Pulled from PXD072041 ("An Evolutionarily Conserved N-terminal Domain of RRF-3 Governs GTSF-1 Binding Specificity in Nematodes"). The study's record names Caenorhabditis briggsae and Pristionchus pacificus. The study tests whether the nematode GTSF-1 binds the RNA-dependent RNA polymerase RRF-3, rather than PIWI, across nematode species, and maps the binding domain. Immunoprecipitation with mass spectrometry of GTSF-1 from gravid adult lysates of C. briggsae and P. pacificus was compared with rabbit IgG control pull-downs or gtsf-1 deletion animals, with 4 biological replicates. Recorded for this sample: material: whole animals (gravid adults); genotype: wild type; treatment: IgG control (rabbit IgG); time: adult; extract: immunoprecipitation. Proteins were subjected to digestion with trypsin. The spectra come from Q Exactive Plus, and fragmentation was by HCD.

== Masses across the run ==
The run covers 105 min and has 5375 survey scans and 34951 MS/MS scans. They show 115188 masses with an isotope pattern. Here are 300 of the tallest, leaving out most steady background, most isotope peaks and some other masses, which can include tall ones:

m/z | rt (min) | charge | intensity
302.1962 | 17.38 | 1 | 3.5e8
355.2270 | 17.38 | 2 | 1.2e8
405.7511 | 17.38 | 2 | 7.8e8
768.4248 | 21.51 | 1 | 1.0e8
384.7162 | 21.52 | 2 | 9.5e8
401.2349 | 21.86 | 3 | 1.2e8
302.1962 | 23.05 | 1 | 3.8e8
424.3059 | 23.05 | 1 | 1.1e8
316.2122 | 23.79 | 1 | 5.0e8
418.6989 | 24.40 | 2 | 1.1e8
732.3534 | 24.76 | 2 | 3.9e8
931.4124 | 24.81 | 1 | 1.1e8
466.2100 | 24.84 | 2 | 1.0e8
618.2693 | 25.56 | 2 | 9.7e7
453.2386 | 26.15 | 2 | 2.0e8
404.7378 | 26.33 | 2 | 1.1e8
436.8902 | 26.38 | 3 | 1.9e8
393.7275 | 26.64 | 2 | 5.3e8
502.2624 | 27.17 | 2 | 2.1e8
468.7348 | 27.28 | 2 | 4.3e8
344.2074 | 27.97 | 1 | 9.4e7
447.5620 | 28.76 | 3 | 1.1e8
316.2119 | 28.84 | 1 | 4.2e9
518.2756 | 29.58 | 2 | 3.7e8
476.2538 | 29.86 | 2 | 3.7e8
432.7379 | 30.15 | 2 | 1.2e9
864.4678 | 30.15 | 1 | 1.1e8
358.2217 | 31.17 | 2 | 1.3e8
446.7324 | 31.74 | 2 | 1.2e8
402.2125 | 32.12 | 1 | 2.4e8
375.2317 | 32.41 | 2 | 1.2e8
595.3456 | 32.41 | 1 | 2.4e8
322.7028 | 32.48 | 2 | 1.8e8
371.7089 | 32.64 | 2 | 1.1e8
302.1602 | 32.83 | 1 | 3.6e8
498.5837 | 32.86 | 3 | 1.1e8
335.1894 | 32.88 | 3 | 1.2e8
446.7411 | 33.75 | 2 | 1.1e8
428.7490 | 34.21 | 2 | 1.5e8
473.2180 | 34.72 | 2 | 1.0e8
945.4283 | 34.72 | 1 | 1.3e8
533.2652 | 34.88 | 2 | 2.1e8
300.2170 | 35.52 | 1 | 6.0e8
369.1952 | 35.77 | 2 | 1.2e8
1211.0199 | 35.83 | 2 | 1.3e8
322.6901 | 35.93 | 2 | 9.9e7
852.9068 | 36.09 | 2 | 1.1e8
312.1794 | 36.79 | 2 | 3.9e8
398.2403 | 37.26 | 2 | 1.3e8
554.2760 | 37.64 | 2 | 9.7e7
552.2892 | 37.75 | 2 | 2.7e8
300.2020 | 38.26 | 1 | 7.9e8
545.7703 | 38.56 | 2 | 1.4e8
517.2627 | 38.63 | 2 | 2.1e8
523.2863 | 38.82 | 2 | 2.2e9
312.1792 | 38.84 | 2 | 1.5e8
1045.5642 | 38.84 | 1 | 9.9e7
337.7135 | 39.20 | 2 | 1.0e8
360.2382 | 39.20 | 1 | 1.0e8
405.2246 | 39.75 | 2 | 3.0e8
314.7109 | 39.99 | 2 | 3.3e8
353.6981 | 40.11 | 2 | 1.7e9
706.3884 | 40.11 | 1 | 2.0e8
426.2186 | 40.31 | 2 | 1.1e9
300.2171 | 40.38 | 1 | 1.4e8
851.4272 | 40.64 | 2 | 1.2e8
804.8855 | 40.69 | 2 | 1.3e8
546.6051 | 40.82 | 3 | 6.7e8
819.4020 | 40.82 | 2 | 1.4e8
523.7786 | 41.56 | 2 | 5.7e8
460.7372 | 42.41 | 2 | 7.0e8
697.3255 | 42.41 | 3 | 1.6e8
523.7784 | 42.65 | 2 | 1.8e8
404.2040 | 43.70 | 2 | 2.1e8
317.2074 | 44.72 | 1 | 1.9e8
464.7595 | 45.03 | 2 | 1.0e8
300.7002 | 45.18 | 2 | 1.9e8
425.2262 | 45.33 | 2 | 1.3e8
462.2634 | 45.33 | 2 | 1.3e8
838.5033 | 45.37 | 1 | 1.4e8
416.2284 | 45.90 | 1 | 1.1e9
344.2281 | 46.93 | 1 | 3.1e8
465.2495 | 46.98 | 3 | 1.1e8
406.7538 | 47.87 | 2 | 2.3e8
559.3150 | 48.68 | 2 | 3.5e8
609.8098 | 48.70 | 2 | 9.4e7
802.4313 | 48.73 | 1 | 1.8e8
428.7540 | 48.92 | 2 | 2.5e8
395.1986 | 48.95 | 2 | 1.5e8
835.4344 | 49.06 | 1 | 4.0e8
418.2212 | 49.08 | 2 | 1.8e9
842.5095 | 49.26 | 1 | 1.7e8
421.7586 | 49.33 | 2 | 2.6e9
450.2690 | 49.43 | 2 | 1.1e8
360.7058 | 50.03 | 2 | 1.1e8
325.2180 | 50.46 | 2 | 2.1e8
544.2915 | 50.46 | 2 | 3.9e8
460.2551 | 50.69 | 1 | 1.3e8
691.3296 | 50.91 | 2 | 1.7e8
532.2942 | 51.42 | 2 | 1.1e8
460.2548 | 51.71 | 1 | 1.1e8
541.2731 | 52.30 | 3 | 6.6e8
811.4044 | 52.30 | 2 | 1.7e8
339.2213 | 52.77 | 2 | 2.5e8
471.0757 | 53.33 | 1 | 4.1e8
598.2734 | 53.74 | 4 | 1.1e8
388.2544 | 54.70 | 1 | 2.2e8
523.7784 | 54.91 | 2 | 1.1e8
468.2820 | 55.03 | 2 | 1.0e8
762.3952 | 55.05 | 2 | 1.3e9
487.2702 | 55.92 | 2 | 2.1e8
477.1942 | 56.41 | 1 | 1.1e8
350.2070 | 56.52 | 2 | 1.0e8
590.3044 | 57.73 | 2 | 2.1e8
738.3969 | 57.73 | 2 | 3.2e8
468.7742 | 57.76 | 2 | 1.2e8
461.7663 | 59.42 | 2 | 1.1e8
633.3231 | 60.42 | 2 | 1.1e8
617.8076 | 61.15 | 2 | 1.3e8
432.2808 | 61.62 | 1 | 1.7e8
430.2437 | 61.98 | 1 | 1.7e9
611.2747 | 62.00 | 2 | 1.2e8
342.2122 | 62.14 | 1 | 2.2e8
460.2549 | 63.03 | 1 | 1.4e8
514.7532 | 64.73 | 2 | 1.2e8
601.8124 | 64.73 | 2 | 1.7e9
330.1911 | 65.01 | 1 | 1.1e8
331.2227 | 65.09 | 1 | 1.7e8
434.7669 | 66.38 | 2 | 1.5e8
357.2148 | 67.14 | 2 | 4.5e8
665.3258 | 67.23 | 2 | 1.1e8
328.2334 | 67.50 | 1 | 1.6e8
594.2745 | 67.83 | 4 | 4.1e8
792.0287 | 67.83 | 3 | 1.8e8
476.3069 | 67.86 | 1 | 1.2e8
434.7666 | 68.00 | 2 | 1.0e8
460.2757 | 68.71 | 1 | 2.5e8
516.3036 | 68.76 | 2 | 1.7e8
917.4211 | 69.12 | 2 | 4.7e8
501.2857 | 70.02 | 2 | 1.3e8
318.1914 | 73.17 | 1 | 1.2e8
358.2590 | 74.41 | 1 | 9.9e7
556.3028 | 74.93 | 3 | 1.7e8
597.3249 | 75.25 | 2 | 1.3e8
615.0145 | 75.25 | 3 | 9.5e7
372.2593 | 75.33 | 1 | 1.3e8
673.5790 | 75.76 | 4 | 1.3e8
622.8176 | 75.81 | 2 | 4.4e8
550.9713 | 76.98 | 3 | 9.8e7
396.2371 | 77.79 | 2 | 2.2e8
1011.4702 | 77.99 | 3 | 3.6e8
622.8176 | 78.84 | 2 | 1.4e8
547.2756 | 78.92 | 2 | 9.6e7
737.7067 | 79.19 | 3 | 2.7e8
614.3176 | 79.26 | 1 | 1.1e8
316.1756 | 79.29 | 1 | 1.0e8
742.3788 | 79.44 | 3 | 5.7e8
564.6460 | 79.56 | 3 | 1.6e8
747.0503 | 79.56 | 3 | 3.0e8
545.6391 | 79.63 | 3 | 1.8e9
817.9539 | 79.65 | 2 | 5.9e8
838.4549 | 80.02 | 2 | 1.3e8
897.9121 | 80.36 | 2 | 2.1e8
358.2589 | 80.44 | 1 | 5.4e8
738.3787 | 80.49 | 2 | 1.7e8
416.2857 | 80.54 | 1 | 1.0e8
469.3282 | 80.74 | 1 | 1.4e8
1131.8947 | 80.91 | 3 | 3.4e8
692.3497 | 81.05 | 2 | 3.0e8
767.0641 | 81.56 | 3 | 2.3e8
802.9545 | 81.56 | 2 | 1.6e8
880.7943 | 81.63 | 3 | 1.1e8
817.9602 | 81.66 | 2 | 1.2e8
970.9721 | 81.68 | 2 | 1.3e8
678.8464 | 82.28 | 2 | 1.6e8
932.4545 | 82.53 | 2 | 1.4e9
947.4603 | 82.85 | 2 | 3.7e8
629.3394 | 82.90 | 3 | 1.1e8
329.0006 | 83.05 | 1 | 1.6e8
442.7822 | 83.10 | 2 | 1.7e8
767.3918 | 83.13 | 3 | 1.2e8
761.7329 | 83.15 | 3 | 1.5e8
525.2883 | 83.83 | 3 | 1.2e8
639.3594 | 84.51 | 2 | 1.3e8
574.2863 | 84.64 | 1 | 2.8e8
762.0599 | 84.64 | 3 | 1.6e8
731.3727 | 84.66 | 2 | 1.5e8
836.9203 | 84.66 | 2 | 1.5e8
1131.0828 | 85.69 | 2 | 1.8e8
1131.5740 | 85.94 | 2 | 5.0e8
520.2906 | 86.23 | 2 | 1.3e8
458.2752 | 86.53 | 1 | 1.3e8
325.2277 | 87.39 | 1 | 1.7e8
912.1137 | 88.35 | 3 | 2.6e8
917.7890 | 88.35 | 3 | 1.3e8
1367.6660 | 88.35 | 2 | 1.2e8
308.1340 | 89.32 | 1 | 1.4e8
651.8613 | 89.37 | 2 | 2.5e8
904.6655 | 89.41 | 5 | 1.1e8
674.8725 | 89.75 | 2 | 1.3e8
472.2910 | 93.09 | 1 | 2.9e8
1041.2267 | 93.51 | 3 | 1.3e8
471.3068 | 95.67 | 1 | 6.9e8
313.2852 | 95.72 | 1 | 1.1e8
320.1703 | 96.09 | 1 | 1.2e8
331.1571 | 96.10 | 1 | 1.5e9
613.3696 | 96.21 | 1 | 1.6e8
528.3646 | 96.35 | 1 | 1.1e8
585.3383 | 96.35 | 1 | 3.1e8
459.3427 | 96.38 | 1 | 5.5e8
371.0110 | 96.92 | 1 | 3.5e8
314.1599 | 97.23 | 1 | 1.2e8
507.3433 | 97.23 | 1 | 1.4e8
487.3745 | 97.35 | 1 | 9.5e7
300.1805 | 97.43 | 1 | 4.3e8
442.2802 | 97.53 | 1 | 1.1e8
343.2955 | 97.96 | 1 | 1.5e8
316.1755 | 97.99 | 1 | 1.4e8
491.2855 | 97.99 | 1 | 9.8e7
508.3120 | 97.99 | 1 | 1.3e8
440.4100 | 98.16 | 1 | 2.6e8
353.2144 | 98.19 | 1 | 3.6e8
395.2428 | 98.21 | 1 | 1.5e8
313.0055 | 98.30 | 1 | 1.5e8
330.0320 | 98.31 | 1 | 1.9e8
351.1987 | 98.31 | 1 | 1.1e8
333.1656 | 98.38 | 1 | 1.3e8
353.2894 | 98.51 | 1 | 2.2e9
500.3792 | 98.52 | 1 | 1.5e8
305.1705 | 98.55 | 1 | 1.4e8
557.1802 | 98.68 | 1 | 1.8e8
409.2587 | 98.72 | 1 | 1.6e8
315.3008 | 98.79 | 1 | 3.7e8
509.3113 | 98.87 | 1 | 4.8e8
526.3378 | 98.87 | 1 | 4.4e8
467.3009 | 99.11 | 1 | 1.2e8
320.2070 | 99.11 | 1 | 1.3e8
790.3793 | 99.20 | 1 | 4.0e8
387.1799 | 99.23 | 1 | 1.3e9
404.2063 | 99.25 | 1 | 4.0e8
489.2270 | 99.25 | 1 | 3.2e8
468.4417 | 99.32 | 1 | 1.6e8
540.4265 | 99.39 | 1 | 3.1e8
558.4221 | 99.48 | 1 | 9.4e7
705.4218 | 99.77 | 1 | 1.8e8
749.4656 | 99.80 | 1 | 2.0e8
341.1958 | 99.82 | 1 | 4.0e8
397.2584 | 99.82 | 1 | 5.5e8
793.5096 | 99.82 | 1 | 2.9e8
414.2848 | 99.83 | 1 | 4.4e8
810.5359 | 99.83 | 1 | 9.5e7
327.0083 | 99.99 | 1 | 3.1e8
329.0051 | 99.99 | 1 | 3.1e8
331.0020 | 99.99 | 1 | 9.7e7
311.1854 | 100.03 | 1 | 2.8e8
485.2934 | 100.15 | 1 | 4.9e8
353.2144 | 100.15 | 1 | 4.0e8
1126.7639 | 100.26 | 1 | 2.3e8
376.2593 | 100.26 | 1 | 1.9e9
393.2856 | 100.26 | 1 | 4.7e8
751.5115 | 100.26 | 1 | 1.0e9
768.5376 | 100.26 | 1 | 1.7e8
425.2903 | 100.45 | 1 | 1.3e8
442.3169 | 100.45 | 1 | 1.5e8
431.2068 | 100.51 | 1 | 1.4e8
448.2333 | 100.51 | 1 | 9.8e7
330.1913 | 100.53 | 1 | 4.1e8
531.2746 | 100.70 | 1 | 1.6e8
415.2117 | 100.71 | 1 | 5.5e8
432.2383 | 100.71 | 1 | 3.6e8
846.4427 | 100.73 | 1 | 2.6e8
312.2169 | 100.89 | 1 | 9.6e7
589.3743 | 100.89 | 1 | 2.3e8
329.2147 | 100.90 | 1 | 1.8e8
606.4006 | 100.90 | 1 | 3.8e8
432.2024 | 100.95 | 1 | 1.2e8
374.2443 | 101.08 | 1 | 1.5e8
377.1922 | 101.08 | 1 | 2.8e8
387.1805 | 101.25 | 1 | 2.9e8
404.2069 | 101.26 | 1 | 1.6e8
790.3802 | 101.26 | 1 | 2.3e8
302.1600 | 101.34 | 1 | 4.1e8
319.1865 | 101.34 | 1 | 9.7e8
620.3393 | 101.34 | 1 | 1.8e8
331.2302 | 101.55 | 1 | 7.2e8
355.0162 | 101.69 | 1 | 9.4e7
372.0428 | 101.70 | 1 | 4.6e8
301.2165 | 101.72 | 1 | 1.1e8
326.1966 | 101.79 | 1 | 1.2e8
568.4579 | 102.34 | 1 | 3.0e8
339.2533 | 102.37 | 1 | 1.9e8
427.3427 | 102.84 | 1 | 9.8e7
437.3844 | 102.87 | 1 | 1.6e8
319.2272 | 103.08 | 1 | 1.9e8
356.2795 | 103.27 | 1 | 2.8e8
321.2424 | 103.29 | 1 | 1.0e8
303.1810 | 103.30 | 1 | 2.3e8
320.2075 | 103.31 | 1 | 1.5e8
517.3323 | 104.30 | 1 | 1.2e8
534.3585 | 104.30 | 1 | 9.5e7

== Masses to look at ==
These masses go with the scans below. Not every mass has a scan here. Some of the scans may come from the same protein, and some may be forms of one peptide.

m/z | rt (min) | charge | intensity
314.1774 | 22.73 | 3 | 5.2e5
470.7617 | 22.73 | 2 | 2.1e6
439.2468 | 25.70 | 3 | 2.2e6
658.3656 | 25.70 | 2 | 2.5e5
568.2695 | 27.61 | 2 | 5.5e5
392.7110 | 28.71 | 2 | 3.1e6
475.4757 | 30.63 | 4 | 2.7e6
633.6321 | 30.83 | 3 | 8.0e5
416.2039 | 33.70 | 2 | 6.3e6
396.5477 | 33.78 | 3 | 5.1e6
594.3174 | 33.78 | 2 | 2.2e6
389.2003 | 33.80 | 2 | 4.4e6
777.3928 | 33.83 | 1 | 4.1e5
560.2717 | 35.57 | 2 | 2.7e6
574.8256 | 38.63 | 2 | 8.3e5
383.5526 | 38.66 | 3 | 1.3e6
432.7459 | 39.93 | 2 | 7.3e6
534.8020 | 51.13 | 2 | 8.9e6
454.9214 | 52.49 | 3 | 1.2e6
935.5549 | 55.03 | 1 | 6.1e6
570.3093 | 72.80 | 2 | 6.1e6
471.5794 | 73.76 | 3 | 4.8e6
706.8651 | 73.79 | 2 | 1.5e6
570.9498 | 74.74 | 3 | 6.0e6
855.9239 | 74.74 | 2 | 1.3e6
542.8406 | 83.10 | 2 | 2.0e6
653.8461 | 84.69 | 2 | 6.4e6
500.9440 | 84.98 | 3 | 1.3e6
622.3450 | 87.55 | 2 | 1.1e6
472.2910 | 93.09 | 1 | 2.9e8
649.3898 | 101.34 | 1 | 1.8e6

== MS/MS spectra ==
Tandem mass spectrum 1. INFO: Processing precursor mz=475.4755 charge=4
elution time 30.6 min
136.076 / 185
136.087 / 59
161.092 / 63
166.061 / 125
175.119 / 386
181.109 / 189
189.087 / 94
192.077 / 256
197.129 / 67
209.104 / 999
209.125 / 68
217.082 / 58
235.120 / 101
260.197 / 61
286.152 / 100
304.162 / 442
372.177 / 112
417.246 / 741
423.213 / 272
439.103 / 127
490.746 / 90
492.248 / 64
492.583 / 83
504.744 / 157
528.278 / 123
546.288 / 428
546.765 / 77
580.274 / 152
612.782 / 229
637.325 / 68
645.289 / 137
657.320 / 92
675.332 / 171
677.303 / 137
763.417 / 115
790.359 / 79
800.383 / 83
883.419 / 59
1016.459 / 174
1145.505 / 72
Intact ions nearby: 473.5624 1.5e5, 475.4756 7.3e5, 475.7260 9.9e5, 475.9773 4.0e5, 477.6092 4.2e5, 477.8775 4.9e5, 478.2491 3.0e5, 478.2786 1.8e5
Candidate: AHPHHPPAYTDEELER [0.99]
Protein: Uncharacterized protein (WBGene00112426, A0A2A6CCN8, Pristionchus pacificus)
Fragment annotation:
y1 175.119
y2 304.162
y3 417.246
y3^2 209.125
y4 546.288
y5 675.332
y6 790.359
b2 209.104
b5 580.274
b8^2 423.213
b9^2 504.744
b11^2 612.782
b12^2 677.303
y2-H2O 286.152
y4-H2O 528.278
y5-H2O 657.320
a2 181.109
TD-CO internal 189.087
TD internal 217.082
HP internal 235.120
HPH internal 372.177
PHHPPA internal 637.325
PPAYTD internal 645.289
Imm-Y 136.076

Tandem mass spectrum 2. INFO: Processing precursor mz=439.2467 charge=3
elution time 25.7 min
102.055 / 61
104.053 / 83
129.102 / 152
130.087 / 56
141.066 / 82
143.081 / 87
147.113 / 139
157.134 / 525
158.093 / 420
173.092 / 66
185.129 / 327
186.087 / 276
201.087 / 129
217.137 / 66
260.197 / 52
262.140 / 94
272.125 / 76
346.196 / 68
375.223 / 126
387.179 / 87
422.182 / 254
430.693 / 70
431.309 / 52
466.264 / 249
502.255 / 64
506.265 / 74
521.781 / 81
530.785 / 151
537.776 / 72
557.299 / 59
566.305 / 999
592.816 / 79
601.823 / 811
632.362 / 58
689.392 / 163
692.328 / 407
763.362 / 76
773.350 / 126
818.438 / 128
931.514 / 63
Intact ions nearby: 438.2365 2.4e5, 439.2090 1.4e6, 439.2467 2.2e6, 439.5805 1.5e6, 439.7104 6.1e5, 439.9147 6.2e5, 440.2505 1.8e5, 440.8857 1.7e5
Candidate: LAAELEEEKRK [0.99]
Protein: Uncharacterized protein (WBGene00112426, A0A2A6CCN8, Pristionchus pacificus)
Fragment annotation:
y1 147.113
y3 431.309
y5 689.392
y6 818.438
y7 931.514
y7^2 466.264
y8^2 530.785
y9^2 566.305
y10^2 601.823
b2 185.129
y1-H2O 129.102
y1-NH3 130.087
y8-H2O^2 521.781
y9-H2O^2 557.299
y10-H2O^2 592.816
a2 157.134
AA internal 143.081
AE-CO internal 173.092
AE internal 201.087
AAE internal 272.125
Imm-E 102.055
Probable second peptide in the scan: NAGEMIDK/2 at m/z 439.21, with b2 186.087, y2 262.140, y3 375.223, y4 506.265, y6 692.328, y7 763.362

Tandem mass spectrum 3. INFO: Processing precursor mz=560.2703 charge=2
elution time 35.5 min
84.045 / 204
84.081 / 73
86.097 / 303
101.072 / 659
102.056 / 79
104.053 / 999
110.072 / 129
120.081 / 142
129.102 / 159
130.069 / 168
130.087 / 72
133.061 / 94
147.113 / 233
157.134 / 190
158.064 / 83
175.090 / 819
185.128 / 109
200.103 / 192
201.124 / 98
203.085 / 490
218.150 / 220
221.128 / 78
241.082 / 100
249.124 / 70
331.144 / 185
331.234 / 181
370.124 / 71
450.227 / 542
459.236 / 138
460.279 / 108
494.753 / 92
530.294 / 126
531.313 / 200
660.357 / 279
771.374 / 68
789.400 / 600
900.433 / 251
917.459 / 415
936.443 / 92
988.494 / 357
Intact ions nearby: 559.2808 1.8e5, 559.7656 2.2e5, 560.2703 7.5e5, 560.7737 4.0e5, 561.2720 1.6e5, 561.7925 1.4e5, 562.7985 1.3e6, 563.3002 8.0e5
Candidate: MAQEEAELAK [0.99]
Protein: Uncharacterized protein (WBGene00112426, A0A2A6CCN8, Pristionchus pacificus)
Fragment annotation:
y1 147.113
y2 218.150
y3 331.234
y4 460.279
y5 531.313
y6 660.357
y7 789.400
y8 917.459
y8^2 459.236
y9 988.494
y9^2 494.753
b2 203.085
b3 331.144
y1-H2O 129.102
y1-NH3 130.087
y2-NH3 201.124
y8-NH3 900.433
y8-H2O^2 450.227
a2 175.090
LA-CO internal 157.134
LA internal 185.128
AQ internal 200.103
Imm-E-H2O 84.045
Imm-K-NH3 84.081
Imm-L/I 86.097
Imm-Q 101.072
Imm-E 102.056
Imm-M 104.053

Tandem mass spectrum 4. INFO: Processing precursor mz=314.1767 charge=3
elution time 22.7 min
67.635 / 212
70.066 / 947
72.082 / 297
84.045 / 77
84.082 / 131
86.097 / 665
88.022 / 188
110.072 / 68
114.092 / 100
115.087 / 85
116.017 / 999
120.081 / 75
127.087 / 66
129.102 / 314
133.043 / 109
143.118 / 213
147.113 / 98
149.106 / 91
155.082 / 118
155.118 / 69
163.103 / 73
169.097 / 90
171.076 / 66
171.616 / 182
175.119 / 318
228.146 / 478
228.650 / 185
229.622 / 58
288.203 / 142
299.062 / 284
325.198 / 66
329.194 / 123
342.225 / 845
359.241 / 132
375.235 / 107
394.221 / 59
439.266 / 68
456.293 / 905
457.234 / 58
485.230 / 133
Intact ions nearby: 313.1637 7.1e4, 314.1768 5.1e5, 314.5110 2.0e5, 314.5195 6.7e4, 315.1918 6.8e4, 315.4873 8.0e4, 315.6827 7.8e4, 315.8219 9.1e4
Candidate: RAPC[Carbamidomethyl]PALR [0.99]
Protein: Uncharacterized protein (WBGene00112426, A0A2A6CCN8, Pristionchus pacificus)
Fragment annotation:
y1 175.119
y2 288.203
y3 359.241
y4 456.293
y4^2 228.650
b2 228.146
b3 325.198
b3^2 163.103
b4 485.230
y4-NH3 439.266
a4 457.234
AP internal 169.097
Imm-P 70.066
Imm-L/I 86.097
Imm-C(cam) 133.043

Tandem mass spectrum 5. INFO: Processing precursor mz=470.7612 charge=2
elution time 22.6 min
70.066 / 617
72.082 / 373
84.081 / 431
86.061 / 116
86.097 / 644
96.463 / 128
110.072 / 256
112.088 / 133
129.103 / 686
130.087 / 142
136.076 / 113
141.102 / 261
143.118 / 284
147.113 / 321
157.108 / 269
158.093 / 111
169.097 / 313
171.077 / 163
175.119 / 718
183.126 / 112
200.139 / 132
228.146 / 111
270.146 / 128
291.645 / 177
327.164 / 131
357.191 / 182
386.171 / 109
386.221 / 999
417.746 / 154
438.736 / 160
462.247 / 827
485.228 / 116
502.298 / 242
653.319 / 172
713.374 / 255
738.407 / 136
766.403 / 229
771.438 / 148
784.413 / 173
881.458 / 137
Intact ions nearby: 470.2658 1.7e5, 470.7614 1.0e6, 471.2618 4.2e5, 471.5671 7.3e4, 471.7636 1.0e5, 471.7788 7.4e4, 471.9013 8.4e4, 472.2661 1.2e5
The same neutral mass as scan 4, in a different charge state and at about the same time. The peaks in common include that scan's b2, b4 and y1.
Candidate: RAPC[Carbamidomethyl]PALR [0.99]
Protein: Uncharacterized protein (WBGene00112426, A0A2A6CCN8, Pristionchus pacificus)
Fragment annotation:
y1 175.119
y6 713.374
y6^2 357.191
y7 784.413
b2 228.146
b4 485.228
b5^2 291.645
b6 653.319
b6^2 327.164
b7 766.403
y1-H2O 157.108
y1-NH3 158.093
a7 738.407
precursor-NH3^2 462.247
AP-CO internal 141.102
AP internal 169.097
Imm-P 70.066
Imm-L/I 86.097
Imm-R-NH3 112.088

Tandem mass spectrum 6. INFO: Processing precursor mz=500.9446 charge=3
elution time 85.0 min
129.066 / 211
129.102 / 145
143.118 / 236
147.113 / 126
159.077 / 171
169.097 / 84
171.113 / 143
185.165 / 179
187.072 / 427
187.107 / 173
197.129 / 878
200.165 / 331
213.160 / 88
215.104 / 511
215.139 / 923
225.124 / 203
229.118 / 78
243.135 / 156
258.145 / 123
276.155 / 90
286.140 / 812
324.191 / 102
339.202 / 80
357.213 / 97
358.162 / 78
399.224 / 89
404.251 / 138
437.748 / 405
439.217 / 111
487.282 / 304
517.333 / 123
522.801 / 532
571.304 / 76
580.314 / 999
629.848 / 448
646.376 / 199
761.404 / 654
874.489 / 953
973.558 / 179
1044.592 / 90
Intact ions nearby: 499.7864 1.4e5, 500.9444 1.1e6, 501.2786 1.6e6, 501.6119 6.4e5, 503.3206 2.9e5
Candidate: EIVDAVLDELKEK [0.99]
Protein: Uncharacterized protein (WBGene00112426, A0A2A6CCN8, Pristionchus pacificus)
Fragment annotation:
y1 147.113
y2 276.155
y3 404.251
y4 517.333
y5 646.376
y6 761.404
y7 874.489
y7^2 437.748
y8 973.558
y8^2 487.282
y9 1044.592
y9^2 522.801
y10^2 580.314
y11^2 629.848
b2 243.135
y1-H2O 129.102
y2-H2O 258.145
y10-H2O^2 571.304
b2-H2O 225.124
b3-H2O 324.191
b4-H2O 439.217
a2 215.139
AV-CO internal 143.118
DA-CO internal 159.077
AV internal 171.113
IV-CO internal 185.165
DA internal 187.072
VD-CO internal 187.107
IV internal 213.160
VD internal 215.104
LD internal 229.118
VDA internal 286.140
LDE internal 358.162
IVDA internal 399.224

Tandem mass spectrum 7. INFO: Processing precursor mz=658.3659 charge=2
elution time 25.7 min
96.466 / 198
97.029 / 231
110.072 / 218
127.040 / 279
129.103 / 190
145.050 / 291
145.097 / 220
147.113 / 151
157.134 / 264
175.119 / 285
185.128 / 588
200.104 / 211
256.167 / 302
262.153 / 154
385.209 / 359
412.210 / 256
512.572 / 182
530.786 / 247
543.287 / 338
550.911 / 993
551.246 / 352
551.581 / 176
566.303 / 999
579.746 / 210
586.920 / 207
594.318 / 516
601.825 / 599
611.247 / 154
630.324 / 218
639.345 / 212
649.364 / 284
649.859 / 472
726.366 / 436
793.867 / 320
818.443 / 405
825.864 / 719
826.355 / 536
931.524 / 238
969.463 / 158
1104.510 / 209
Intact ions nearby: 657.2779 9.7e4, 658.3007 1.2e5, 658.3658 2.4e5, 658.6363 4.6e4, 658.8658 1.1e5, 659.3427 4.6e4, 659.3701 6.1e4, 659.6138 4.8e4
The same neutral mass as scan 2, in a different charge state and at about the same time. Shared peaks include that scan's b2, y1, y6, y7, y8^2, y9^2 and y10^2.
Candidate: LAAELEEEKRK [0.99]
Protein: Uncharacterized protein (WBGene00112426, A0A2A6CCN8, Pristionchus pacificus)
Fragment annotation:
y1 147.113
y6 818.443
y7 931.524
y8^2 530.786
y9^2 566.303
y10^2 601.825
b2 185.128
b3 256.167
b4 385.209
y1-H2O 129.103
a2 157.134
precursor-H2O^2 649.364
precursor-NH3^2 649.859
EEKR internal 543.287

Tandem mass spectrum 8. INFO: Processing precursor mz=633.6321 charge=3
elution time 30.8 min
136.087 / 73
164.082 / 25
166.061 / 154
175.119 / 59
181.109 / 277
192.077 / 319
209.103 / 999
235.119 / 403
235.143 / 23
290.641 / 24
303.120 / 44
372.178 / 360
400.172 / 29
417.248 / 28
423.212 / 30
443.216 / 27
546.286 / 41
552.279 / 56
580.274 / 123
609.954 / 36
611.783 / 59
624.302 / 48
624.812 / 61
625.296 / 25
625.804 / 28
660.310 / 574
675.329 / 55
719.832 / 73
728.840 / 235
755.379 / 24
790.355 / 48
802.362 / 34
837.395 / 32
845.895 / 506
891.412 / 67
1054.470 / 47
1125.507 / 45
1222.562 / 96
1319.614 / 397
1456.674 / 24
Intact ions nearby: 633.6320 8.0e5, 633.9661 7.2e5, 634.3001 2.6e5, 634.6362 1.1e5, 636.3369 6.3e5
Same neutral mass as scan 1, in a different charge state and at about the same time. Shared peaks include scan 1's b2, b5, b8^2, y1, y3, y4, y5 and y6.
Candidate: AHPHHPPAYTDEELER [0.99]
Protein: Uncharacterized protein (WBGene00112426, A0A2A6CCN8, Pristionchus pacificus)
Fragment annotation:
y1 175.119
y3 417.248
y4 546.286
y5 675.329
y6 790.355
y7 891.412
y8 1054.470
y9 1125.507
y10 1222.562
y10^2 611.783
y11 1319.614
y11^2 660.310
y12 1456.674
y12^2 728.840
y14^2 845.895
y15^3 609.954
b2 209.103
b4 443.216
b5 580.274
b5^2 290.641
b8^2 423.212
y12-H2O^2 719.832
a2 181.109
a5 552.279
HP internal 235.119
HPH internal 372.178

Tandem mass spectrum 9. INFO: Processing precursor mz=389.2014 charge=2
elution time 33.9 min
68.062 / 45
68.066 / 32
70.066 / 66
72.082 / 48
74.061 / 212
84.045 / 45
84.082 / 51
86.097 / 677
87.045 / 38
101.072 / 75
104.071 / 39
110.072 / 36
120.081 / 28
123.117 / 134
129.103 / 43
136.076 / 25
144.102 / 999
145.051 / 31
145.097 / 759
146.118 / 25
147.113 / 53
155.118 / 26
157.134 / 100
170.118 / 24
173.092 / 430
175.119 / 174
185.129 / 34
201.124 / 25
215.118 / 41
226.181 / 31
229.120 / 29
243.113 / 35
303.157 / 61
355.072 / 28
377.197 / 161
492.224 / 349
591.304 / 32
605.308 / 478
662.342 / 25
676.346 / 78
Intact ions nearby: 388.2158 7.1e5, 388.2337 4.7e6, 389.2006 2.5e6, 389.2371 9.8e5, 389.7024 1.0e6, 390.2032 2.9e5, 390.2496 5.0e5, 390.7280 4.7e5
Candidate: TAIDMAR [0.85]
Protein: Uncharacterized protein (WBGene00112426, A0A2A6CCN8, Pristionchus pacificus)
Fragment annotation:
y1 175.119
y3 377.197
y4 492.224
y5 605.308
y5^2 303.157
y6 676.346
b2 173.092
a1 74.061
a2 145.097
AI-CO internal 157.134
AI internal 185.129
ID-CO internal 201.124
ID internal 229.120
Imm-L/I 86.097

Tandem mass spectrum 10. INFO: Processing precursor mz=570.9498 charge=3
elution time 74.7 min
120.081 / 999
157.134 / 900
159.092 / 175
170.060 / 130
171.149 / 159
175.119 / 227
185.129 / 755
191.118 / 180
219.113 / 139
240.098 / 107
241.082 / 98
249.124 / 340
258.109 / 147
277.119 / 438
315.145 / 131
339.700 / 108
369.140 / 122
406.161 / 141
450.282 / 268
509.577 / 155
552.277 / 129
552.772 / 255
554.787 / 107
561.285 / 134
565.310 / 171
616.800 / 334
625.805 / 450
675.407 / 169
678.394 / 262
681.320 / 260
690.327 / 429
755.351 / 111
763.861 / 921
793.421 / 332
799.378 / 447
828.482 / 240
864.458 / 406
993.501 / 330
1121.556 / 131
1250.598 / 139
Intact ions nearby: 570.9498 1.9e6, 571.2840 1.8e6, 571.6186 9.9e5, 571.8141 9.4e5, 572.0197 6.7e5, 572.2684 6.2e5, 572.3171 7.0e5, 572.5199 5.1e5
Candidate: LAFEEQEADLDFKR [0.99]
Protein: Uncharacterized protein (WBGene00112426, A0A2A6CCN8, Pristionchus pacificus)
Fragment annotation:
y1 175.119
y3 450.282
y4 565.310
y5 678.394
y5^2 339.700
y6 793.421
y7 864.458
y8 993.501
y9 1121.556
y9^2 561.285
y10 1250.598
y10^2 625.805
y11^2 690.327
y12^2 763.861
y12^3 509.577
y13^2 799.378
b2 185.129
y9-H2O^2 552.277
y9-NH3^2 552.772
y10-H2O^2 616.800
y11-H2O^2 681.320
y12-NH3^2 755.351
a2 157.134
AF-CO internal 191.118
AF internal 219.113
EQ-H2O internal 240.098
FE-CO internal 249.124
EQ internal 258.109
FE internal 277.119
FEE internal 406.161
Imm-F 120.081

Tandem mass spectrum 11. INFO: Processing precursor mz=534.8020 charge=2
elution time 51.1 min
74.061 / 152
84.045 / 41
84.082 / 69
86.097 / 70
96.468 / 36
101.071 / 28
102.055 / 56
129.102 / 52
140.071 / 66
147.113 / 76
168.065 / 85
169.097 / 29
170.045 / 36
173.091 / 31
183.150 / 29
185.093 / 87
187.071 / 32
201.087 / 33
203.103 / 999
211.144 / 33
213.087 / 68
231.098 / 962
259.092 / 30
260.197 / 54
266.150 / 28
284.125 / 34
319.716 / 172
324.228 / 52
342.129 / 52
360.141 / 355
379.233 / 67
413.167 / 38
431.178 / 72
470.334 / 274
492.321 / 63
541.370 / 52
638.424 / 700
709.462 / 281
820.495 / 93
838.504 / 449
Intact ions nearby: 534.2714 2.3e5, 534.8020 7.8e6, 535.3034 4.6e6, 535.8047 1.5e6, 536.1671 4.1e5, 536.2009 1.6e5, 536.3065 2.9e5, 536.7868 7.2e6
Candidate: TEEAPAPILK [0.99]
Protein: Uncharacterized protein (WBGene00112426, A0A2A6CCN8, Pristionchus pacificus)
Fragment annotation:
y1 147.113
y2 260.197
y4 470.334
y5 541.370
y6 638.424
y6^2 319.716
y7 709.462
y8 838.504
b2 231.098
b3 360.141
b4 431.178
y1-H2O 129.102
y8-H2O 820.495
b2-H2O 213.087
b3-H2O 342.129
b4-H2O 413.167
a1 74.061
a2 203.103
AP internal 169.097
EA-CO internal 173.091
PI-CO internal 183.150
EA internal 201.087
PI internal 211.144
EE internal 259.092
PAP internal 266.150
PIL internal 324.228
PAPI internal 379.233
PAPIL internal 492.321
Imm-E-H2O 84.045
Imm-K-NH3 84.082
Imm-L/I 86.097
Imm-E 102.055

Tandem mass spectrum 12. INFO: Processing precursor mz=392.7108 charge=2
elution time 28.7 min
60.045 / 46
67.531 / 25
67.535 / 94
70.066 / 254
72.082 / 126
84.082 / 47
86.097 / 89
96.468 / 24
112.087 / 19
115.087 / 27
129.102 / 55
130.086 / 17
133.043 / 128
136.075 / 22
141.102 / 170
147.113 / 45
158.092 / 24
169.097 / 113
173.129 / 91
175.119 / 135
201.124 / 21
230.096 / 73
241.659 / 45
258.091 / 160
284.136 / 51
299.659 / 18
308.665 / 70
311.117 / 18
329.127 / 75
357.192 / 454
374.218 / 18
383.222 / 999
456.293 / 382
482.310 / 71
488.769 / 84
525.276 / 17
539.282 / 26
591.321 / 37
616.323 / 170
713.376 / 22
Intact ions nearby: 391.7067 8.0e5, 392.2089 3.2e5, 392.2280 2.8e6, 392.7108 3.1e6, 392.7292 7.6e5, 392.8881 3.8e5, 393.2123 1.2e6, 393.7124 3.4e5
Against scan 5, the neutral mass is about 156.10 Da lighter. Recurring here: scan 5's y1, y6 and y6^2. Moved by the same mass: scan 5's b4 to 329.127 (b3 here).
Candidate: APC[Carbamidomethyl]PALR [0.95]
Protein: Uncharacterized protein (WBGene00112426, A0A2A6CCN8, Pristionchus pacificus)
Fragment annotation:
y1 175.119
y4 456.293
y5 616.323
y5^2 308.665
y6 713.376
y6^2 357.192
b2 169.097
b3 329.127
y1-NH3 158.092
b3-H2O 311.117
a2 141.102
PC[Carbamidomethyl]-CO internal 230.096
PC[Carbamidomethyl] internal 258.091
Imm-P 70.066
Imm-L/I 86.097
Imm-R-NH3 112.087
Imm-C(cam) 133.043

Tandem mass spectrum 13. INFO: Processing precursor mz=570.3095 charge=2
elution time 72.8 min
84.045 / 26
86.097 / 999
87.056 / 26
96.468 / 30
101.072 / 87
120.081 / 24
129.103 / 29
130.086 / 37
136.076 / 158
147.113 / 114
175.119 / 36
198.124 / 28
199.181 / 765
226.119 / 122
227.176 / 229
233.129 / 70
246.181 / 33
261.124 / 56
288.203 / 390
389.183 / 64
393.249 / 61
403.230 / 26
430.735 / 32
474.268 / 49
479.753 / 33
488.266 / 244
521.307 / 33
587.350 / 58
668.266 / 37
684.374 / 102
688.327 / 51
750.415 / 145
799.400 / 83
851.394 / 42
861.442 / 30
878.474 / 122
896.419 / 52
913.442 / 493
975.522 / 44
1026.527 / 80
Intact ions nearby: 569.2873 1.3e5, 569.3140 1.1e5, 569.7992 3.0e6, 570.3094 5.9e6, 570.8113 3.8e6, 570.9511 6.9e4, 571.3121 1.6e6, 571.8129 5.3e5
Candidate: LLNDYQFVK [0.99]
Protein: Uncharacterized protein (WBGene00112426, A0A2A6CCN8, Pristionchus pacificus)
Fragment annotation:
y1 147.113
y2 246.181
y3 393.249
y4 521.307
y5 684.374
y6 799.400
y7 913.442
y8 1026.527
b2 227.176
y1-H2O 129.103
y1-NH3 130.086
y7-NH3 896.419
a2 199.181
Imm-Q-NH3 84.045
Imm-L/I 86.097
Imm-N 87.056
Imm-Q 101.072
Imm-F 120.081
Imm-Y 136.076
Probable second peptide in the scan: YPQYLADIR/2 at m/z 569.80, with y1 175.119, b2 261.124, y2 288.203, b3 389.183, y3 403.230, y4 474.268, y5 587.350, y6 750.415, b7 851.394, y7 878.474, y8 975.522

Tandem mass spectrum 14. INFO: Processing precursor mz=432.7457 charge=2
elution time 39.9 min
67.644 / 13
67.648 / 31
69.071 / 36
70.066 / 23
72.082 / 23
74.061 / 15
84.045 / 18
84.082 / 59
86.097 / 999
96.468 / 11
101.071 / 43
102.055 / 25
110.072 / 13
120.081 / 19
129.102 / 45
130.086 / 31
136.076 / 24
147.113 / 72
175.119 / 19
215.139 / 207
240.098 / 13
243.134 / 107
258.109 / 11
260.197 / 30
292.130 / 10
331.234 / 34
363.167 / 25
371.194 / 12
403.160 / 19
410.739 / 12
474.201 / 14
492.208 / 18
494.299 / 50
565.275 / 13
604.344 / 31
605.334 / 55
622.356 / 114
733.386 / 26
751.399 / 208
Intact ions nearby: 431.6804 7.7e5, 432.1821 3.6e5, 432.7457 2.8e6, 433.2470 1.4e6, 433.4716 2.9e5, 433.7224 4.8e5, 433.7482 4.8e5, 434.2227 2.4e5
Candidate: IEQYALK [0.75] or LEQYAIK [0.20]
The I/L forms fit the peaks equally well.
Protein: Uncharacterized protein (WBGene00112426, A0A2A6CCN8, Pristionchus pacificus)
Fragment annotation (best match):
y1 147.113
y2 260.197
y3 331.234
y4 494.299
y5 622.356
y6 751.399
b2 243.134
b3 371.194
y1-H2O 129.102
y1-NH3 130.086
y5-NH3 605.334
y6-H2O 733.386
a2 215.139
EQ-H2O internal 240.098
EQ internal 258.109
QY internal 292.130
QYA internal 363.167
EQYA internal 492.208
Imm-E-H2O 84.045
Imm-K-NH3 84.082
Imm-L/I 86.097
Imm-Q 101.071
Imm-E 102.055
Imm-Y 136.076

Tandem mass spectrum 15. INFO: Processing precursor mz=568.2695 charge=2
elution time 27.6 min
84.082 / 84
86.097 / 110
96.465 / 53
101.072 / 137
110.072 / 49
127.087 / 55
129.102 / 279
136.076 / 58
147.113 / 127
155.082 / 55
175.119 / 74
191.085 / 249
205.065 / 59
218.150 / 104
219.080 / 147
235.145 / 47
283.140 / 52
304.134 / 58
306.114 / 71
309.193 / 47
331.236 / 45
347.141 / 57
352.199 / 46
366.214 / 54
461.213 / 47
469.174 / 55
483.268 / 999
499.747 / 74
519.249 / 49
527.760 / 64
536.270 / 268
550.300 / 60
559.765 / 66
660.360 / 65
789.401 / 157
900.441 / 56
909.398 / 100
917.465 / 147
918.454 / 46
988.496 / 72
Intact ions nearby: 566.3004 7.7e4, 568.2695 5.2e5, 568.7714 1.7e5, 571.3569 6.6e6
Compared with scan 3, the neutral mass is about 16.00 Da heavier. Shared peaks include scan 3's y1, y2, y3, y6, y7, y8 and y9. Shifted by that mass: that scan's b2 to 219.080, b3 to 347.141.
Candidate: M[Oxidation]AQEEAELAK [0.99]
Protein: Uncharacterized protein (WBGene00112426, A0A2A6CCN8, Pristionchus pacificus)
Fragment annotation:
y1 147.113
y2 218.150
y3 331.236
y6 660.360
y7 789.401
y8 917.465
y9 988.496
b2 219.080
b3 347.141
y1-H2O 129.102
y8-NH3 900.441
b2-CH4SO 155.082
b3-CH4SO 283.140
a2 191.085
precursor-CH4SO^2 536.270
precursor-NH3^2 559.765
Imm-K-NH3 84.082
Imm-L/I 86.097
Imm-Q 101.072

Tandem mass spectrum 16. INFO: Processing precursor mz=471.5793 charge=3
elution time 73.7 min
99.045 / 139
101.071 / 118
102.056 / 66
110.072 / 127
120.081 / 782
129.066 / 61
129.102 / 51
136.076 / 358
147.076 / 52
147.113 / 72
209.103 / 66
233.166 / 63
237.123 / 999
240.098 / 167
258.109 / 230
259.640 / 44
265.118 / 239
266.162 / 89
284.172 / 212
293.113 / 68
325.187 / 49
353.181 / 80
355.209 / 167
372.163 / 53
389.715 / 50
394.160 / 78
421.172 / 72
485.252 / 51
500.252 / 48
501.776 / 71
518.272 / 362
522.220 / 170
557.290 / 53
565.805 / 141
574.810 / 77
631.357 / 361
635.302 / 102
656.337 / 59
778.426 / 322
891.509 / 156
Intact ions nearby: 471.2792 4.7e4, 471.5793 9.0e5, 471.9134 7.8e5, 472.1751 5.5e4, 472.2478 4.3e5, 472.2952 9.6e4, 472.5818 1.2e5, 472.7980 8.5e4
Candidate: TYEQIFLYAHK [0.99]
Protein: Uncharacterized protein (WBGene00112426, A0A2A6CCN8, Pristionchus pacificus)
Fragment annotation:
y1 147.113
y2 284.172
y3 355.209
y4 518.272
y4^2 259.640
y5 631.357
y6 778.426
y6^2 389.715
y7 891.509
y9^2 574.810
y10^2 656.337
b2 265.118
b3 394.160
b4 522.220
b5 635.302
y1-H2O 129.102
y2-H2O 266.162
y8-NH3^2 501.776
y9-H2O^2 565.805
a2 237.123
AH internal 209.103
EQ-H2O internal 240.098
EQ internal 258.109
YE internal 293.113
YEQ internal 421.172
LYAH internal 485.252
Imm-Q 101.071
Imm-E 102.056
Imm-H 110.072
Imm-F 120.081
Imm-Y 136.076

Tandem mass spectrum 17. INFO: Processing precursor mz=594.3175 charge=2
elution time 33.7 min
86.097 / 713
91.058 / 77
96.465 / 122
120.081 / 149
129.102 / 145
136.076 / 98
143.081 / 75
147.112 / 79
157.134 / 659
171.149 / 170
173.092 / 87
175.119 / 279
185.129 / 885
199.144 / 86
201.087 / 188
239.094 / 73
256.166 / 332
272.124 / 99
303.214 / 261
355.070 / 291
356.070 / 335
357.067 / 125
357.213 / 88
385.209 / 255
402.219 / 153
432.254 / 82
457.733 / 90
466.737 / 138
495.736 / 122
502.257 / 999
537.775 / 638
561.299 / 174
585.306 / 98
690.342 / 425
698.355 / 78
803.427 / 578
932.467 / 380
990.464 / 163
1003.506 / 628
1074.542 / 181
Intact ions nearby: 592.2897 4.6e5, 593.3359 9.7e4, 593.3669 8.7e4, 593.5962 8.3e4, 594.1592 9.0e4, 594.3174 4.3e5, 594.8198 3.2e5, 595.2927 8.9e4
Against scan 7, this peptide measures about 128.10 Da lighter. Recurring here: scan 7's b2, b3 and b4. Shifted by that mass, divided by the ion's charge: scan 7's y6 to 690.342 (y5 here), y7 to 803.427 (y6 here), y8^2 to 466.737 (y7^2 here), y9^2 to 502.257 (y8^2 here), y10^2 to 537.775 (y9^2 here).
Candidate: LAAELEEEKR [0.99]
Protein: Uncharacterized protein (WBGene00112426, A0A2A6CCN8, Pristionchus pacificus)
Fragment annotation:
y1 175.119
y2 303.214
y3 432.254
y4 561.299
y5 690.342
y6 803.427
y6^2 402.219
y7 932.467
y7^2 466.737
y8 1003.506
y8^2 502.257
y9 1074.542
y9^2 537.775
b2 185.129
b3 256.166
b4 385.209
y7-H2O^2 457.733
a2 157.134
a4 357.213
AA internal 143.081
AE-CO internal 173.092
AE internal 201.087
AAE internal 272.124
Imm-L/I 86.097

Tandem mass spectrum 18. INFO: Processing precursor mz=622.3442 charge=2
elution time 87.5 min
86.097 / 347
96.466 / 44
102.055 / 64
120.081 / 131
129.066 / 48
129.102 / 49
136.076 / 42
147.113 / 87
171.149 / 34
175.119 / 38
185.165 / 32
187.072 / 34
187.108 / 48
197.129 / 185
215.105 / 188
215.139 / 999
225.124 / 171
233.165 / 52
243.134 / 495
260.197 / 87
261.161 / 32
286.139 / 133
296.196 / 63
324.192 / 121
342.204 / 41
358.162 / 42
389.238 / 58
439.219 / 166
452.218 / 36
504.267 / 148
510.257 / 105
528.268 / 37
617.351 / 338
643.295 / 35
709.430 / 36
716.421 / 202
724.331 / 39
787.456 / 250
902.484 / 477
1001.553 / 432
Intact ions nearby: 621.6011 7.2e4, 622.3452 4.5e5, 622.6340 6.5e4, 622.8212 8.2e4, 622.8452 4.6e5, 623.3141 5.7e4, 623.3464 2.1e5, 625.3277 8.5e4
Relative to scan 6, the neutral mass is about 257.14 Da lighter. The peaks in common include scan 6's b2 and y1. Moved by the same mass: that scan's y4 to 260.197 (y2 here), y5 to 389.238 (y3 here), y6 to 504.267 (y4 here), y7 to 617.351 (y5 here), y8 to 716.421 (y6 here).
Candidate: EIVDAVLDELK [0.99]
Protein: Uncharacterized protein (WBGene00112426, A0A2A6CCN8, Pristionchus pacificus)
Fragment annotation:
y1 147.113
y2 260.197
y3 389.238
y4 504.267
y5 617.351
y6 716.421
y7 787.456
y8 902.484
y9 1001.553
b2 243.134
b3 342.204
b5 528.268
y1-H2O 129.102
b2-H2O 225.124
b3-H2O 324.192
b4-H2O 439.219
b5-H2O 510.257
a1 102.055
a2 215.139
DA internal 187.072
VDA internal 286.139
LDE internal 358.162
Imm-L/I 86.097

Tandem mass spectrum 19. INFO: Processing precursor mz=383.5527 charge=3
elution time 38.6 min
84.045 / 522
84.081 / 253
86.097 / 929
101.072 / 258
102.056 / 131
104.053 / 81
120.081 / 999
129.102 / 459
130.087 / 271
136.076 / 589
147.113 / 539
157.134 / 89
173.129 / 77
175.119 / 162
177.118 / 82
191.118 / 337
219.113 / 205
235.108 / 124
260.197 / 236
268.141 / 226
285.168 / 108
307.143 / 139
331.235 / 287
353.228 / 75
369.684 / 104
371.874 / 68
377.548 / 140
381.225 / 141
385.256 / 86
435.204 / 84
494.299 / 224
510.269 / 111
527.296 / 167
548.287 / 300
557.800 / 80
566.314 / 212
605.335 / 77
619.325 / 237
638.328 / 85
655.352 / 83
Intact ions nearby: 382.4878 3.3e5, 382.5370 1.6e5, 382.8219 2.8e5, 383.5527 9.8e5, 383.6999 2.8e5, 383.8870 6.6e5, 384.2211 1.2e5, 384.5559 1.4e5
Candidate: QRIEQYALK [0.99]
Protein: Uncharacterized protein (WBGene00112426, A0A2A6CCN8, Pristionchus pacificus)
Fragment annotation:
y1 147.113
y2 260.197
y3 331.235
y4 494.299
b2 285.168
b4 527.296
b5 655.352
y1-H2O 129.102
y1-NH3 130.087
y5-NH3 605.335
b2-NH3 268.141
b3-NH3 381.225
b3-NH3^2 191.118
b4-NH3 510.269
b5-NH3 638.328
a1 101.072
precursor-H2O^3 377.548
YA internal 235.108
Imm-E-H2O 84.045
Imm-K-NH3 84.081
Imm-L/I 86.097
Imm-E 102.056
Imm-Y 136.076

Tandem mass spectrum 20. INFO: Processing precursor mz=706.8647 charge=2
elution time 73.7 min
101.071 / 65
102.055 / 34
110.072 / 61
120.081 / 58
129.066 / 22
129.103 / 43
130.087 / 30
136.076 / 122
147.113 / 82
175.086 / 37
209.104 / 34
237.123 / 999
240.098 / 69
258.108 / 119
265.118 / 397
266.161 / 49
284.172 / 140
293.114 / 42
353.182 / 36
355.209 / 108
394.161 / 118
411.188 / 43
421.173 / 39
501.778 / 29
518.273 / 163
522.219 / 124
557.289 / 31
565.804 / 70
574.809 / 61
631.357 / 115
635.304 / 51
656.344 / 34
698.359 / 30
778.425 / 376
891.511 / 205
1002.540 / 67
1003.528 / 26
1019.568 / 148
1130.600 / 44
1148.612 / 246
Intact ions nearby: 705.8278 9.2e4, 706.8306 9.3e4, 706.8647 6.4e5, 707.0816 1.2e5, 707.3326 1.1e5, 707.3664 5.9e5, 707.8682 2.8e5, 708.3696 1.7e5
Same neutral mass as scan 16, at another charge and at about the same time. Shared peaks include that scan's y2, y3, y4, y5, y6, y7, y9^2 and y10^2.
Candidate: TYEQIFLYAHK [0.99]
Protein: Uncharacterized protein (WBGene00112426, A0A2A6CCN8, Pristionchus pacificus)
Fragment annotation:
y1 147.113
y2 284.172
y3 355.209
y4 518.273
y5 631.357
y6 778.425
y7 891.511
y8 1019.568
y9 1148.612
y9^2 574.809
y10^2 656.344
b2 265.118
b3 394.161
b4 522.219
b5 635.304
y1-H2O 129.103
y1-NH3 130.087
y2-H2O 266.161
y8-NH3 1002.540
y8-NH3^2 501.778
y9-H2O 1130.600
y9-H2O^2 565.804
a2 237.123
AH internal 209.104
EQ-H2O internal 240.098
EQ internal 258.108
YE internal 293.114
YEQ internal 421.173
Imm-Q 101.071
Imm-E 102.055
Imm-H 110.072
Imm-F 120.081
Imm-Y 136.076

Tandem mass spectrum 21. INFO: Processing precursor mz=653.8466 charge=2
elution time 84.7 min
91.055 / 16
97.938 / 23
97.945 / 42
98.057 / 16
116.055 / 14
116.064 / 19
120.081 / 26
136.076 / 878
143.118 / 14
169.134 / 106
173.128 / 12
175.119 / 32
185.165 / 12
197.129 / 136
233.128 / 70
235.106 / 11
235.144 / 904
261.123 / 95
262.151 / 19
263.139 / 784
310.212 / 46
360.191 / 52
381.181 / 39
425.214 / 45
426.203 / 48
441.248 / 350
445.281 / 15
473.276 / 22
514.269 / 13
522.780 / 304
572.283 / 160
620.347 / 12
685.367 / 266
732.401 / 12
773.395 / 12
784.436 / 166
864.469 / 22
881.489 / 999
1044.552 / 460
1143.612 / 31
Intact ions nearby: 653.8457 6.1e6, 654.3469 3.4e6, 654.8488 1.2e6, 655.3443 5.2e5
Candidate: YVYPVLFYSR [0.99]
Protein: Uncharacterized protein (WBGene00112426, A0A2A6CCN8, Pristionchus pacificus)
Fragment annotation:
y1 175.119
y2 262.151
y3 425.214
y4 572.283
y5 685.367
y6 784.436
y7 881.489
y7^2 441.248
y8 1044.552
y8^2 522.780
y9 1143.612
b2 263.139
b3 426.203
y8-NH3^2 514.269
b7-H2O 864.469
a2 235.144
PV-CO internal 169.134
PV internal 197.129
YP-CO internal 233.128
YP internal 261.123
PVL internal 310.212
VYP internal 360.191
YPVL internal 473.276
PVLFY internal 620.347
Imm-F 120.081
Imm-Y 136.076

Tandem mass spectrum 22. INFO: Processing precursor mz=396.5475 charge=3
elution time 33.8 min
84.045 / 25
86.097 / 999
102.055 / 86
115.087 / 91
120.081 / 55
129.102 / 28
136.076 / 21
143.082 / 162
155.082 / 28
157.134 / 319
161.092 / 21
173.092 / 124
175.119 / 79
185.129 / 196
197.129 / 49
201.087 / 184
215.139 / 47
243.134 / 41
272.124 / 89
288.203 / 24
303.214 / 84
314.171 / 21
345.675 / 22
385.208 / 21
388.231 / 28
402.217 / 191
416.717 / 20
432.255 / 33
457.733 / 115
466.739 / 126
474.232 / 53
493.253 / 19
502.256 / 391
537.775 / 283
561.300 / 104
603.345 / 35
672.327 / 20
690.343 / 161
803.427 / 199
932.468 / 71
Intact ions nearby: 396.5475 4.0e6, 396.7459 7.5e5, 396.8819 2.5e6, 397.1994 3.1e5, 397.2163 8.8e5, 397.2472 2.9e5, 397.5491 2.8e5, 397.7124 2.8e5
The same neutral mass as scan 17, in a different charge state and at about the same time. The peaks in common include that scan's y4, y5, y6, y6^2, y7, y7^2, y8^2 and y9^2.
Candidate: LAAELEEEKR [0.99]
Protein: Uncharacterized protein (WBGene00112426, A0A2A6CCN8, Pristionchus pacificus)
Fragment annotation:
y1 175.119
y2 303.214
y3 432.255
y4 561.300
y5 690.343
y5^2 345.675
y6 803.427
y6^2 402.217
y7 932.468
y7^2 466.739
y8^2 502.256
y9^2 537.775
b2 185.129
b4 385.208
y5-H2O 672.327
y7-H2O^2 457.733
y8-H2O^2 493.253
a2 157.134
AA-CO internal 115.087
AA internal 143.082
AE-CO internal 173.092
AE internal 201.087
EL-CO internal 215.139
EL internal 243.134
AAE internal 272.124
AEL internal 314.171
Imm-E-H2O 84.045
Imm-L/I 86.097
Imm-E 102.055

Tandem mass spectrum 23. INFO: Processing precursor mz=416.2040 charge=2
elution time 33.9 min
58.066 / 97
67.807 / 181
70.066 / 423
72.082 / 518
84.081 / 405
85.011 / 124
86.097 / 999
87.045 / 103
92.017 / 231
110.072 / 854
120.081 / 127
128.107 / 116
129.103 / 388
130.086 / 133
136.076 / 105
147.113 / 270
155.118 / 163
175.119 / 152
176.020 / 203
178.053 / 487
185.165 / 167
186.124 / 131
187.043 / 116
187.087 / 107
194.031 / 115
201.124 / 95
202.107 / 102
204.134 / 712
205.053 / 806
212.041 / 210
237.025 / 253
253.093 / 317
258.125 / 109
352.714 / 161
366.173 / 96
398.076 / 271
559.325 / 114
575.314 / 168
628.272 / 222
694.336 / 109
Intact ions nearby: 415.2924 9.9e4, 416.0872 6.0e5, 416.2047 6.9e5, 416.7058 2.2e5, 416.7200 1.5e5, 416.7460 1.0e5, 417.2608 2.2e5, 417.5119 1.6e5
Candidate: HDIFDGK [0.99]
Protein: Uncharacterized protein (WBGene00112426, A0A2A6CCN8, Pristionchus pacificus)
Fragment annotation:
y1 147.113
y2 204.134
y6 694.336
b2 253.093
b3 366.173
b5 628.272
y1-H2O 129.103
y1-NH3 130.086
y2-H2O 186.124
Imm-K-NH3 84.081
Imm-L/I 86.097
Imm-H 110.072
Imm-F 120.081

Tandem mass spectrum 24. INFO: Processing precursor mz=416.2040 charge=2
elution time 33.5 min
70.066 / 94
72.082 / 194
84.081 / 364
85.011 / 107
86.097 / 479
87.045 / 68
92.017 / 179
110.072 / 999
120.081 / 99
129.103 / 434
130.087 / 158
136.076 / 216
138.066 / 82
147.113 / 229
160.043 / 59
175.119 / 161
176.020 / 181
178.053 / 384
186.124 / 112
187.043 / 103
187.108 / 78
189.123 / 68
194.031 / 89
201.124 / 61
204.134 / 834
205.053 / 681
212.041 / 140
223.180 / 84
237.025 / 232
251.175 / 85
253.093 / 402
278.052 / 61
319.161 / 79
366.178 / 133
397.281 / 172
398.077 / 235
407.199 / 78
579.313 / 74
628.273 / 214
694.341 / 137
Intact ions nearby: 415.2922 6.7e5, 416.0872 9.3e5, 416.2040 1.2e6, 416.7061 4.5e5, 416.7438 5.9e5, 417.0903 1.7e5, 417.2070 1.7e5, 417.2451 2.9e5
The same precursor as scan 23 and at about the same time. Recurring here: that scan's b2, b3, b5, y1, y2 and y6.
Candidate: HDIFDGK [0.99]
Protein: Uncharacterized protein (WBGene00112426, A0A2A6CCN8, Pristionchus pacificus)
Fragment annotation:
y1 147.113
y2 204.134
y3 319.161
y5 579.313
y6 694.341
b2 253.093
b3 366.178
b5 628.273
y1-H2O 129.103
y1-NH3 130.087
y2-H2O 186.124
y2-NH3 187.108
precursor-H2O^2 407.199
Imm-K-NH3 84.081
Imm-L/I 86.097
Imm-H 110.072
Imm-F 120.081

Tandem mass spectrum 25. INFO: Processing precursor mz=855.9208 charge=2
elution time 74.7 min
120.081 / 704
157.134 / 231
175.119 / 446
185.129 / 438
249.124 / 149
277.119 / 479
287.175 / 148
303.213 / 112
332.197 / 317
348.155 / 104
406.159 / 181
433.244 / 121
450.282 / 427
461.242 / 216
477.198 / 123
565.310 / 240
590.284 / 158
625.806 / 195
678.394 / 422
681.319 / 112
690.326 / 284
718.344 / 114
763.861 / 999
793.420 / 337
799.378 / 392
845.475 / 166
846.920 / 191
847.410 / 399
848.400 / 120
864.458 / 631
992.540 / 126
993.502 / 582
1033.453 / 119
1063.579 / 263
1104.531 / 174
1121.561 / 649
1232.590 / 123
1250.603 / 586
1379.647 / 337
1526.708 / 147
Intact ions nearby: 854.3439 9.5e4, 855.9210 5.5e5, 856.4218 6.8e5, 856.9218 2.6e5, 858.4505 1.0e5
The same neutral mass as scan 10, at another charge and at about the same time. Shared peaks include that scan's y7, y8, y9, y10, y10^2, y11^2, y12^2 and y13^2.
Candidate: LAFEEQEADLDFKR [0.99]
Protein: Uncharacterized protein (WBGene00112426, A0A2A6CCN8, Pristionchus pacificus)
Fragment annotation:
y1 175.119
y2 303.213
y3 450.282
y4 565.310
y5 678.394
y6 793.420
y7 864.458
y8 993.502
y9 1121.561
y10 1250.603
y10^2 625.806
y11 1379.647
y11^2 690.326
y12 1526.708
y12^2 763.861
y13^2 799.378
b2 185.129
b3 332.197
b4 461.242
b5 590.284
b6 718.344
b9 1033.453
y9-NH3 1104.531
y10-H2O 1232.590
y11-H2O^2 681.319
a2 157.134
a4 433.244
precursor-H2O^2 846.920
precursor-NH3^2 847.410
FE-CO internal 249.124
FE internal 277.119
AFE internal 348.155
FEE internal 406.159
AFEE internal 477.198
Imm-F 120.081

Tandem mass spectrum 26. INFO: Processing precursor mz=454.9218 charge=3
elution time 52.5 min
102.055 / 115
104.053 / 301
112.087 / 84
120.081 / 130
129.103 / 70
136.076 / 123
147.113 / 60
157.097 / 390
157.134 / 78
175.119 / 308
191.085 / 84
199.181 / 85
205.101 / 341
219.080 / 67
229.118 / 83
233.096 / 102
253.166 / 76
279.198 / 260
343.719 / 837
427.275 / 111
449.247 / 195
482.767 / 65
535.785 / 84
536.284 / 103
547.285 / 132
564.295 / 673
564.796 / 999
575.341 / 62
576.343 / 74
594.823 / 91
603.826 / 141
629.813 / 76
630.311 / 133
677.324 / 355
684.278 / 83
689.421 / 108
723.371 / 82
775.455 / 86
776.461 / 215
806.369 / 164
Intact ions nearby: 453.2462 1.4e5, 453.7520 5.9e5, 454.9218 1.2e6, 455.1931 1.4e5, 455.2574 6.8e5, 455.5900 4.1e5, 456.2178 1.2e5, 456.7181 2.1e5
Candidate: LREYDELLRR [0.99]
Protein: Uncharacterized protein (WBGene00112426, A0A2A6CCN8, Pristionchus pacificus)
Fragment annotation:
y1 175.119
y4^2 279.198
y5^2 343.719
y7^2 482.767
y8^2 547.285
b5 677.324
b6 806.369
b9^2 594.823
y3-NH3 427.275
b2-NH3 253.166
precursor-NH3^3 449.247
Imm-E 102.055
Imm-R-NH3 112.087
Imm-Y 136.076

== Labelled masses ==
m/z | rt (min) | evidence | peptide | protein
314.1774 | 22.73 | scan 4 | RAPC[Carbamidomethyl]PALR | Uncharacterized protein (A0A2A6CCN8)
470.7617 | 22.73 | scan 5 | RAPC[Carbamidomethyl]PALR | Uncharacterized protein (A0A2A6CCN8)
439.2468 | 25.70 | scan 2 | LAAELEEEKRK | Uncharacterized protein (A0A2A6CCN8)
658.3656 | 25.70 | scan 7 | LAAELEEEKRK | Uncharacterized protein (A0A2A6CCN8)
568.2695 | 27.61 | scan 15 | M[Oxidation]AQEEAELAK | Uncharacterized protein (A0A2A6CCN8)
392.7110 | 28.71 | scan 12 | APC[Carbamidomethyl]PALR | Uncharacterized protein (A0A2A6CCN8)
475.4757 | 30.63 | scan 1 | AHPHHPPAYTDEELER | Uncharacterized protein (A0A2A6CCN8)
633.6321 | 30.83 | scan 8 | AHPHHPPAYTDEELER | Uncharacterized protein (A0A2A6CCN8)
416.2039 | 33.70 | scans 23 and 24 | HDIFDGK | Uncharacterized protein (A0A2A6CCN8)
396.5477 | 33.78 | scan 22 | LAAELEEEKR | Uncharacterized protein (A0A2A6CCN8)
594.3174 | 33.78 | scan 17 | LAAELEEEKR | Uncharacterized protein (A0A2A6CCN8)
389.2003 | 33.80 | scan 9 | TAIDMAR | Uncharacterized protein (A0A2A6CCN8)
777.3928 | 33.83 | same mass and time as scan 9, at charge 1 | TAIDMAR | Uncharacterized protein (A0A2A6CCN8)
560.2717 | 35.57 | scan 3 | MAQEEAELAK | Uncharacterized protein (A0A2A6CCN8)
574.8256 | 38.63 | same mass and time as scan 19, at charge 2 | QRIEQYALK | Uncharacterized protein (A0A2A6CCN8)
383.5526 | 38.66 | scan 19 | QRIEQYALK | Uncharacterized protein (A0A2A6CCN8)
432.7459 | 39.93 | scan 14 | IEQYALK (I or L uncertain) | Uncharacterized protein (A0A2A6CCN8)
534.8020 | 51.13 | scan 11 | TEEAPAPILK | Uncharacterized protein (A0A2A6CCN8)
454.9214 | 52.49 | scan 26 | LREYDELLRR | Uncharacterized protein (A0A2A6CCN8)
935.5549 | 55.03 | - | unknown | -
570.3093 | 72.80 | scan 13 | LLNDYQFVK | Uncharacterized protein (A0A2A6CCN8)
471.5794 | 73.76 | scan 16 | TYEQIFLYAHK | Uncharacterized protein (A0A2A6CCN8)
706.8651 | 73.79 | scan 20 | TYEQIFLYAHK | Uncharacterized protein (A0A2A6CCN8)
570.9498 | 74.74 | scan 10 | LAFEEQEADLDFKR | Uncharacterized protein (A0A2A6CCN8)
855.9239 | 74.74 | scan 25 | LAFEEQEADLDFKR | Uncharacterized protein (A0A2A6CCN8)
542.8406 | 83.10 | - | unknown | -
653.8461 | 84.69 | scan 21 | YVYPVLFYSR | Uncharacterized protein (A0A2A6CCN8)
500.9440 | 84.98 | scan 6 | EIVDAVLDELKEK | Uncharacterized protein (A0A2A6CCN8)
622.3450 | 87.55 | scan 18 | EIVDAVLDELK | Uncharacterized protein (A0A2A6CCN8)
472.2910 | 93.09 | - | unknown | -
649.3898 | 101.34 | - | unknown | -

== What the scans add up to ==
- Scans 1, 2, 3, 4, 5, 6, 7, 8, 9, 10, 11, 12, 13, 14, 15, 16, 17, 18, 19, 20, 21, 22, 23, 24, 25 and 26: 18 peptides of Uncharacterized protein (WBGene00112426, A0A2A6CCN8, Pristionchus pacificus). These scans cover residues 235-244, 258-283, 293-299, 301-319, 333-355, 362-377, 459-471, 492-502, 522-531 and 617-626 of its 646 residues.